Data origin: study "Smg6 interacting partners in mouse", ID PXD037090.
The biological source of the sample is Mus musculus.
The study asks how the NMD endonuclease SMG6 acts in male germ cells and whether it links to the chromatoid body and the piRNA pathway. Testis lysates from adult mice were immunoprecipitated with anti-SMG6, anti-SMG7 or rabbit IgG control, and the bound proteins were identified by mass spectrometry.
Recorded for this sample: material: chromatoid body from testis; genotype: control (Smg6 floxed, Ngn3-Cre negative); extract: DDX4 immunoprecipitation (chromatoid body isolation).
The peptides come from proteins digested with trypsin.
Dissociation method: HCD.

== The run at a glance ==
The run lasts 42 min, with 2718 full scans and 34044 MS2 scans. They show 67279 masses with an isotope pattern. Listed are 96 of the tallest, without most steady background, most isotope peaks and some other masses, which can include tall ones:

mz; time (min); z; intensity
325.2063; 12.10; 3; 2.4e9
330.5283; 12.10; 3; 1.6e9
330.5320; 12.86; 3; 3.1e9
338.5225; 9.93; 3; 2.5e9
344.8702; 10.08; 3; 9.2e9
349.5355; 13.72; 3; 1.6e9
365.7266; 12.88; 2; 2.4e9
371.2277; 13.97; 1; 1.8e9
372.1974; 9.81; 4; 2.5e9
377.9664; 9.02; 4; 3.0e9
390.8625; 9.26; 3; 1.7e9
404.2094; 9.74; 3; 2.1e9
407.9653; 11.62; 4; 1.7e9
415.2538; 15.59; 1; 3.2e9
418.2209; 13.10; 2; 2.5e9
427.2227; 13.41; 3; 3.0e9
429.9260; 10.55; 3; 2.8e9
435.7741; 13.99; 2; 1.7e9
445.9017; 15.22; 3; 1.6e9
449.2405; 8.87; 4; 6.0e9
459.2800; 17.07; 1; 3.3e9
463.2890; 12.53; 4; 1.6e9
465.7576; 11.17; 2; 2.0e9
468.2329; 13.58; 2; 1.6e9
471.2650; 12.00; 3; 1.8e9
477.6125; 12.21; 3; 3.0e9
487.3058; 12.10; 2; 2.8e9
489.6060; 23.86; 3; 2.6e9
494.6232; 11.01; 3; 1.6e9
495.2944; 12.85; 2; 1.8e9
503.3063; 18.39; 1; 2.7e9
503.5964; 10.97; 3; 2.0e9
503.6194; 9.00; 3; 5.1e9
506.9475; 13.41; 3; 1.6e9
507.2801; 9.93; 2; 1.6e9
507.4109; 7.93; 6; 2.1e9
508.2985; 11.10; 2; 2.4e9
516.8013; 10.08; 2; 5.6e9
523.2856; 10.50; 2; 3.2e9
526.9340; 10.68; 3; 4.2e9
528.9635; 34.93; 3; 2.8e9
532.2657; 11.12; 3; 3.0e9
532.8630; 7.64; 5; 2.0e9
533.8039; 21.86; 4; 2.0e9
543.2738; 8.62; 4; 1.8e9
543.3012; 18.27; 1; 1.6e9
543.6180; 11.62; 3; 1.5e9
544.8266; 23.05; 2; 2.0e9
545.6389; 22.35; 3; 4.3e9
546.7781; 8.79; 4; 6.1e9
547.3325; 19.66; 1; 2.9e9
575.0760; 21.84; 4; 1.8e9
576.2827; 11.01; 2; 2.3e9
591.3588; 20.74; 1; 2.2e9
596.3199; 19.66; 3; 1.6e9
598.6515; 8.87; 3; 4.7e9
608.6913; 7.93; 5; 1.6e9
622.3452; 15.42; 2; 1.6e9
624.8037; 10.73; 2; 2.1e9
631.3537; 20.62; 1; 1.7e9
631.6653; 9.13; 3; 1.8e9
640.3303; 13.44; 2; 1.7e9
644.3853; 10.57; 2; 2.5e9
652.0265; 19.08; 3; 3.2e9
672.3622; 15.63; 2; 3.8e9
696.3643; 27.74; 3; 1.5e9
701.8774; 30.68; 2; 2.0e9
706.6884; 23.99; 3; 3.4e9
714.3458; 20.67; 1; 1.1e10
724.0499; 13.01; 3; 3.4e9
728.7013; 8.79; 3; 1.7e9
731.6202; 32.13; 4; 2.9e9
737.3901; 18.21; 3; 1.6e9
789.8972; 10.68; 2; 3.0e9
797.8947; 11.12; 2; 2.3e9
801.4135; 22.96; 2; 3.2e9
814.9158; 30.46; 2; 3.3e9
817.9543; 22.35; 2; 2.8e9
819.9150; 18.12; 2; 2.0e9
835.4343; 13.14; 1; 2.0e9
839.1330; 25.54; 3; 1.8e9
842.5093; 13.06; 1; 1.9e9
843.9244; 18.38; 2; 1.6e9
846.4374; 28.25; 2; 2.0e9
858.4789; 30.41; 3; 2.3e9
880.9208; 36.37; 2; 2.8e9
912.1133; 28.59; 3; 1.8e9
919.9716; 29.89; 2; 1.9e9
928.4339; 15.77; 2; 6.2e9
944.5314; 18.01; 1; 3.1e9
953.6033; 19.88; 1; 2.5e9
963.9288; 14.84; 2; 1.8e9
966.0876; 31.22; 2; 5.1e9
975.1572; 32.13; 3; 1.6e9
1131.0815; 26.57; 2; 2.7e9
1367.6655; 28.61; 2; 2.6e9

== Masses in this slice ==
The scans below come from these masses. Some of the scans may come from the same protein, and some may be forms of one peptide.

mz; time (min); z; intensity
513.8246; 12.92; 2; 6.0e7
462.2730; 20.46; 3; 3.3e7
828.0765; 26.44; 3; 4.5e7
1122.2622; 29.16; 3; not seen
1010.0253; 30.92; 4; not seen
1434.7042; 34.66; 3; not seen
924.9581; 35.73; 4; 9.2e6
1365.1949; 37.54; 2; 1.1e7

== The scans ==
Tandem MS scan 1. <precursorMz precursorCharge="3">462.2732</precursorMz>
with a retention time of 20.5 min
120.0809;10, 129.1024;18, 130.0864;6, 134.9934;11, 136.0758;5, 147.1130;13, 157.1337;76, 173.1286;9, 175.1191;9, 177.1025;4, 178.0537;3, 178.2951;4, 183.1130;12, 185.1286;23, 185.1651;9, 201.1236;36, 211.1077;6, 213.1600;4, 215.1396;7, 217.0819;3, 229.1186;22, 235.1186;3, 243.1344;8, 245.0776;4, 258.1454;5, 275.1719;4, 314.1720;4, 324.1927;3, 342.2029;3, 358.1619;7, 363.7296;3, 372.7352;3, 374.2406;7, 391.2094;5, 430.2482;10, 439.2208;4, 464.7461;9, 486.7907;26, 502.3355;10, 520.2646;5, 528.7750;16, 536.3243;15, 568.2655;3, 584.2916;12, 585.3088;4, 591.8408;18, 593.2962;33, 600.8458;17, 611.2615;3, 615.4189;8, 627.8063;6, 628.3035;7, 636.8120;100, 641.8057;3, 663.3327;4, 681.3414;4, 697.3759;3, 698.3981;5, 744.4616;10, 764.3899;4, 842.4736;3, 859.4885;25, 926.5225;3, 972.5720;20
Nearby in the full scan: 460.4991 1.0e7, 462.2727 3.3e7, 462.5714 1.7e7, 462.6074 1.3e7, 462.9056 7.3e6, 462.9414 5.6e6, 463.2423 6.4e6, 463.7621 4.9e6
Peak annotations: 147.11 (y1), 275.17 (y2), 374.24 (y3), 502.34 (y4), 615.42 (y5), 744.46 (y6), 372.74 (y6++), 859.49 (y7), 430.25 (y7++), 972.57 (y8), 486.79 (y8++), 536.32 (y9++), 600.85 (y10++), 185.13 (b2), 314.17 (b3), 129.10 (y1-H2O), 130.09 (y1-NH3), 258.15 (y2-NH3), 363.73 (y6-H2O++), 591.84 (y10-H2O++), 157.13 (a2), 185.17 (int(VL-CO)), 201.12 (int(EV-CO)), 211.11 (int(EV-H2O)), 213.16 (int(VL)), 215.14 (int(LE-CO)), 217.08 (int(DE-CO)), 229.12 (int(EV)), 243.13 (int(LE)), 245.08 (int(DE)), 324.19 (int(LEV-H2O)), 342.20 (int(LEV)), 358.16 (int(LDE))
Rank 1: ALEVLDEIKVQK
Assignment confidence: 99%

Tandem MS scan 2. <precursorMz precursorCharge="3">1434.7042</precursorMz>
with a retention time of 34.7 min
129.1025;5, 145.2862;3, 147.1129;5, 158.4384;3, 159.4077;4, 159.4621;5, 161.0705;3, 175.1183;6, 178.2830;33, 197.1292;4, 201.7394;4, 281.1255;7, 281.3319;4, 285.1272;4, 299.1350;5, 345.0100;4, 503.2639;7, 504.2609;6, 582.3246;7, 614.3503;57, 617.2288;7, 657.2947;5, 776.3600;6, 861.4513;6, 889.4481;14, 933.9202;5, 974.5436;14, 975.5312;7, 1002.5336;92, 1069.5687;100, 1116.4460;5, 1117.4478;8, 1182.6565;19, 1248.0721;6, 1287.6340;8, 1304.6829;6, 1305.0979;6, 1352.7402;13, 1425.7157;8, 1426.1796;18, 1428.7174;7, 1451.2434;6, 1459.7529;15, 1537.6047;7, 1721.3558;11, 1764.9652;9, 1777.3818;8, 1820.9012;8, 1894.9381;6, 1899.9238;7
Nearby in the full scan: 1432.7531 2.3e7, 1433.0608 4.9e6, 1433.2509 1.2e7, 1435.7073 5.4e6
Peak annotations: 147.11 (y1), 614.35 (y5), 1069.57 (y10), 1182.66 (y11), 1352.74 (y13), 1820.90 (y34++), 776.36 (b6), 889.45 (b7), 1002.53 (b8), 1287.63 (b11), 129.10 (y1-H2O), 861.45 (a7), 974.54 (a8), 1428.72 (precursor-H2O+++), 281.13 (int(PNS-H2O)), 299.14 (int(PNS)), 582.32 (int(PNSLAV))
Rank 1: DRYNLNLLPGMSEDGVEYDDLEPNSLAVIPGMGIPEQLK
Assignment confidence: 90%

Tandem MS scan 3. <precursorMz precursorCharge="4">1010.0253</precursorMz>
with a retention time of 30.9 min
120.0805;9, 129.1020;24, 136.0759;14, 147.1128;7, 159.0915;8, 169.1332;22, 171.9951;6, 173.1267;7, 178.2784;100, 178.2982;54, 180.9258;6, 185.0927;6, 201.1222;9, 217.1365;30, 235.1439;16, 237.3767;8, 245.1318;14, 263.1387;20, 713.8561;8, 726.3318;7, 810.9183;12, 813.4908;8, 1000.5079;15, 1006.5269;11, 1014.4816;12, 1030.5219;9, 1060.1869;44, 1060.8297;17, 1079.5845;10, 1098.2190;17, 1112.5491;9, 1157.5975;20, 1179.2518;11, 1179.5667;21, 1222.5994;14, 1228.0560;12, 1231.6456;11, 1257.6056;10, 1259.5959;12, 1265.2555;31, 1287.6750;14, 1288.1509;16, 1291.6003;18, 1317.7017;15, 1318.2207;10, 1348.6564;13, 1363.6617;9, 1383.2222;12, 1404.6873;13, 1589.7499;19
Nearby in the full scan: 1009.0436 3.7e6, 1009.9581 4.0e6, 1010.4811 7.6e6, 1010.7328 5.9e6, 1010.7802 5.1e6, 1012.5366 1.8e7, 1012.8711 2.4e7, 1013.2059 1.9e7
Peak annotations: none made
Rank 1: none found

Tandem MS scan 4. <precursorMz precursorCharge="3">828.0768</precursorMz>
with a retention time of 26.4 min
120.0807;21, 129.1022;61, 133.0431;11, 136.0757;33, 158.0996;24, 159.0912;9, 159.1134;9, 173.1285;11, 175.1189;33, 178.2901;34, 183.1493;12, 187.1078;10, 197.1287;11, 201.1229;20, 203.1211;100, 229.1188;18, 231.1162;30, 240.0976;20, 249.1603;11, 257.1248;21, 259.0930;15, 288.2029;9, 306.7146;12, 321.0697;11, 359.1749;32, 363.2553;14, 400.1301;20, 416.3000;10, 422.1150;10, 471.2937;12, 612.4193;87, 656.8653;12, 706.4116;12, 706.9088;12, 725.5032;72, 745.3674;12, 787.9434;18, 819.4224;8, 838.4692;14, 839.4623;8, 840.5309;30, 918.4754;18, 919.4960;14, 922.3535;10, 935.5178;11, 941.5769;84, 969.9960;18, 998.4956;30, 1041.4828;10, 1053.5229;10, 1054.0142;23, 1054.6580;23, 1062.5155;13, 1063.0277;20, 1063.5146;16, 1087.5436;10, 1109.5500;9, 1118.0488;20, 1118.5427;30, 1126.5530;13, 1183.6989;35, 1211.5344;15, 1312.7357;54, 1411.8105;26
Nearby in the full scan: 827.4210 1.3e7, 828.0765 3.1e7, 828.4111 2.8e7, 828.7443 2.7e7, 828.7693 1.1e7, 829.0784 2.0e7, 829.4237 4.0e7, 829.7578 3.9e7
Peak annotations: 175.12 (y1), 288.20 (y2), 416.30 (y3), 612.42 (y5), 306.71 (y5++), 725.50 (y6), 363.26 (y6++), 840.53 (y7), 941.58 (y8), 471.29 (y8++), 1054.66 (y9), 1183.70 (y10), 1312.74 (y11), 1411.81 (y12), 706.41 (y12++), 787.94 (y13++), 838.47 (y14++), 918.48 (y15++), 998.50 (y16++), 1062.52 (y17++), 1126.55 (y18++), 231.12 (b2), 359.17 (b3), 1053.52 (y17-H2O++), 1054.01 (y17-NH3++), 1118.05 (y18-NH3++), 203.12 (a2), 197.13 (int(PV)), 201.12 (int(VE-CO)), 229.12 (int(VE)), 257.12 (int(QQ)), 259.09 (int(EE)), 321.07 (int(C[Carbamidomethyl]C[Carbamidomethyl])), 422.12 (int(C[Carbamidomethyl]C[Carbamidomethyl]T)), 133.04 (imm. C(cam)), 136.08 (imm. Y), 706.91 (y12++ isotope), 1118.54 (y18-NH3++ isotope)
Rank 1: MVQQC[Carbamidomethyl]C[Carbamidomethyl]TYVEEITDLPVKLR
Assignment confidence: 99%

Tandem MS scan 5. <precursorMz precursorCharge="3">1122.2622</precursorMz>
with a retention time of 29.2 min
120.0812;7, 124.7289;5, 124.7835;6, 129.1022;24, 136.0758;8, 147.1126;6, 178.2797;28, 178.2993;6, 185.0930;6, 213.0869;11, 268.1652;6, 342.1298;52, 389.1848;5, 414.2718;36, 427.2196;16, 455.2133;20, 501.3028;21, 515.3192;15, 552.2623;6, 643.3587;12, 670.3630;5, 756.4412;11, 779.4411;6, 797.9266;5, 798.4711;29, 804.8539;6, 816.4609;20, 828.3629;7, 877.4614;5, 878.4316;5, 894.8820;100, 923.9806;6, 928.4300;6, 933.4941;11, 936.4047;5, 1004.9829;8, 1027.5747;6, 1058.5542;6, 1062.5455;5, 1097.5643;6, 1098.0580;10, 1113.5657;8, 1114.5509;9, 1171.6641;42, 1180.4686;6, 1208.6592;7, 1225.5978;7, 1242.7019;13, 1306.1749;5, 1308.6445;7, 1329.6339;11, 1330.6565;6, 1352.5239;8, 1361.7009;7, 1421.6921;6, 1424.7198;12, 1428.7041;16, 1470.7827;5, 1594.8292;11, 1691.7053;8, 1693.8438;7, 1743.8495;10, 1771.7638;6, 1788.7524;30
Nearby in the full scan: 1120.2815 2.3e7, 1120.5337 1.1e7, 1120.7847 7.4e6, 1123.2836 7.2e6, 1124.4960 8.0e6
Peak annotations: 147.11 (y1), 414.27 (y4), 515.32 (y5), 798.47 (y8), 1171.66 (y11), 1242.70 (y12), 643.36 (b6), 756.44 (b7), 1058.55 (b10), 1308.64 (b12), 1004.98 (b18++), 129.10 (y1-H2O), 268.17 (int(PGL)), 136.08 (imm. Y)
Rank 1: KMAAQIIGNMYSLTDQKDLAPYLPSVTPGLK at M+1
Assignment confidence: 85%

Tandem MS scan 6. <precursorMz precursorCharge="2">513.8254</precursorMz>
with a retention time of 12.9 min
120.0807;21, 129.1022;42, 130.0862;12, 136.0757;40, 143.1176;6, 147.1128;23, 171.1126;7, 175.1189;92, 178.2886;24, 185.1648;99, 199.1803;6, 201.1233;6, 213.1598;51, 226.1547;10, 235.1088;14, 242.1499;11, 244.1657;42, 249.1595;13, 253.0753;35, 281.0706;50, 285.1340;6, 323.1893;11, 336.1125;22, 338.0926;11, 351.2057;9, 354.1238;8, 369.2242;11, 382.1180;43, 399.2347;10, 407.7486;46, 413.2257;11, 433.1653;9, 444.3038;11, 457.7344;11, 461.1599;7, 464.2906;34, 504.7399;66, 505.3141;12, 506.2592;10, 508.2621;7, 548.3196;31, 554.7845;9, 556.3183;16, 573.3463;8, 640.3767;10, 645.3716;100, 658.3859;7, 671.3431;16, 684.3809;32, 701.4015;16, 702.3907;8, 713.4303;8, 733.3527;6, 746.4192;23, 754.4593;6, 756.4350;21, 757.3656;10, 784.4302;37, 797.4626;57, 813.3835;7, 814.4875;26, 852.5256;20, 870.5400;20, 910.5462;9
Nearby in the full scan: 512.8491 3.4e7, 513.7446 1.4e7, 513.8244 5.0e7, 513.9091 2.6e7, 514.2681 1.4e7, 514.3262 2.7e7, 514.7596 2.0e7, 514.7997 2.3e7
Peak annotations: 175.12 (y1), 444.30 (y3), 573.35 (y4), 701.40 (y5), 351.21 (y5++), 814.49 (y6), 407.75 (y6++), 464.29 (y7++), 213.16 (b2), 852.53 (b7), 556.32 (y4-NH3), 684.38 (y5-NH3), 797.46 (y6-NH3), 399.23 (y6-NH3++), 910.55 (y7-NH3), 185.16 (a2), 505.31 (precursor-NH3++)
Rank 1: VILQELRR
Assignment confidence: 99%

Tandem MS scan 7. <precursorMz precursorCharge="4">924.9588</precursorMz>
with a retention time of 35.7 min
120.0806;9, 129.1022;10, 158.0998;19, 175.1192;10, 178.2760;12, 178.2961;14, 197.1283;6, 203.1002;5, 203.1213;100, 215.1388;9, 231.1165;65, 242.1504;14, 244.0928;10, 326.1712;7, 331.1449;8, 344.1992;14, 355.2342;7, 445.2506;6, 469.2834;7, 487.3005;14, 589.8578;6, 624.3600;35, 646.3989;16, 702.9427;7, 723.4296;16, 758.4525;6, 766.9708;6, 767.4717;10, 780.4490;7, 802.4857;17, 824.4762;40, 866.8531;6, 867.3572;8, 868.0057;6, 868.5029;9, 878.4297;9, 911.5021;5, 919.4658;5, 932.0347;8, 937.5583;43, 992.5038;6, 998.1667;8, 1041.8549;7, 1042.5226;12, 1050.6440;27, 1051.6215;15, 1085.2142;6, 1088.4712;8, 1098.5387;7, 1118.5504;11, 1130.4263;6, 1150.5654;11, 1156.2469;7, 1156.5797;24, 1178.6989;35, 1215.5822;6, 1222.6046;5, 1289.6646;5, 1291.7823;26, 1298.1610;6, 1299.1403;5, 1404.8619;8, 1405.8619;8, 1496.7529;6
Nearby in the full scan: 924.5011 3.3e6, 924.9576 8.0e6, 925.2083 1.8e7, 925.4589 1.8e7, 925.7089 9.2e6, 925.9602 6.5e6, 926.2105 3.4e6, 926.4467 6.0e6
Peak annotations: 175.12 (y1), 487.30 (y4), 624.36 (y5), 723.43 (y6), 824.48 (y7), 937.56 (y8), 469.28 (y8++), 1050.64 (y9), 1178.70 (y10), 589.86 (y10++), 1291.78 (y11), 646.40 (y11++), 1404.86 (y12), 702.94 (y12++), 766.97 (y13++), 802.49 (y14++), 868.01 (y15++), 932.03 (y16++), 1298.16 (y22++), 1496.75 (y25++), 998.17 (y25+++), 1041.85 (y26+++), 1118.55 (y28+++), 1156.25 (y29+++), 231.12 (b2), 344.20 (b3), 445.25 (b4), 758.45 (y13-NH3++), 1289.66 (y22-NH3++), 203.12 (a2), 197.13 (int(LT-H2O)), 215.14 (int(LT)), 242.15 (int(QI)), 331.14 (int(QMA)), 355.23 (int(QIL)), 767.47 (y13++ isotope), 868.50 (y15++ isotope), 1156.58 (y29+++ isotope), 1405.86 (y12 isotope)
Rank 1: MVLTEMPYHSEEEEEQMAQILQILTVHAQLR
Assignment confidence: 99%

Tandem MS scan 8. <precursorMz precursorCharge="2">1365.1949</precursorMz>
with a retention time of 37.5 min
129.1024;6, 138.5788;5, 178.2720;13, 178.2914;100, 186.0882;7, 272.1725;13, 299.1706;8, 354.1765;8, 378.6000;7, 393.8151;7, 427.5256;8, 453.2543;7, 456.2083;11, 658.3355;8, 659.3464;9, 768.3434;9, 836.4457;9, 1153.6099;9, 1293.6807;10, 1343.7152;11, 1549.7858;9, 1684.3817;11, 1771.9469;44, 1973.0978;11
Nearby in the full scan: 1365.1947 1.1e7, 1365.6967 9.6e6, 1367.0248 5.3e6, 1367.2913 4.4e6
Peak annotations: 836.45 (y7), 1771.95 (y18), 186.09 (b2), 299.17 (b3), 129.10 (y1-H2O)
Rank 1: NAIEDGC[Carbamidomethyl]VVPGAGAVEVAIAEALVNYK
Assignment confidence: 60%

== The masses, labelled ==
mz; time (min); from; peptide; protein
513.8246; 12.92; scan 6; VILQELRR; Ube2v1 (or a close relative)
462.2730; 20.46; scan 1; ALEVLDEIKVQK; Cct6b
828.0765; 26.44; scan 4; MVQQC[Carbamidomethyl]C[Carbamidomethyl]TYVEEITDLPVKLR; Psmd12
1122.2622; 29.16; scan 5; KMAAQIIGNMYSLTDQKDLAPYLPSVTPGLK at M+1; Gcn1
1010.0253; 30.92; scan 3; unassigned; -
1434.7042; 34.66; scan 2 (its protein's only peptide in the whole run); DRYNLNLLPGMSEDGVEYDDLEPNSLAVIPGMGIPEQLK; Wdr33 (rests on one peptide)
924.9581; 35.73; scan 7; MVLTEMPYHSEEEEEQMAQILQILTVHAQLR; Gcn1
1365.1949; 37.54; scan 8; NAIEDGC[Carbamidomethyl]VVPGAGAVEVAIAEALVNYK (uncertain); Cct6b, if the peptide is right

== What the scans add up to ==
- Scans 5 and 7: 2 peptides of Stalled ribosome sensor GCN1 (Gcn1, E9PVA8). These scans cover residues 987-1017 and 1633-1663 of its 2671 residues.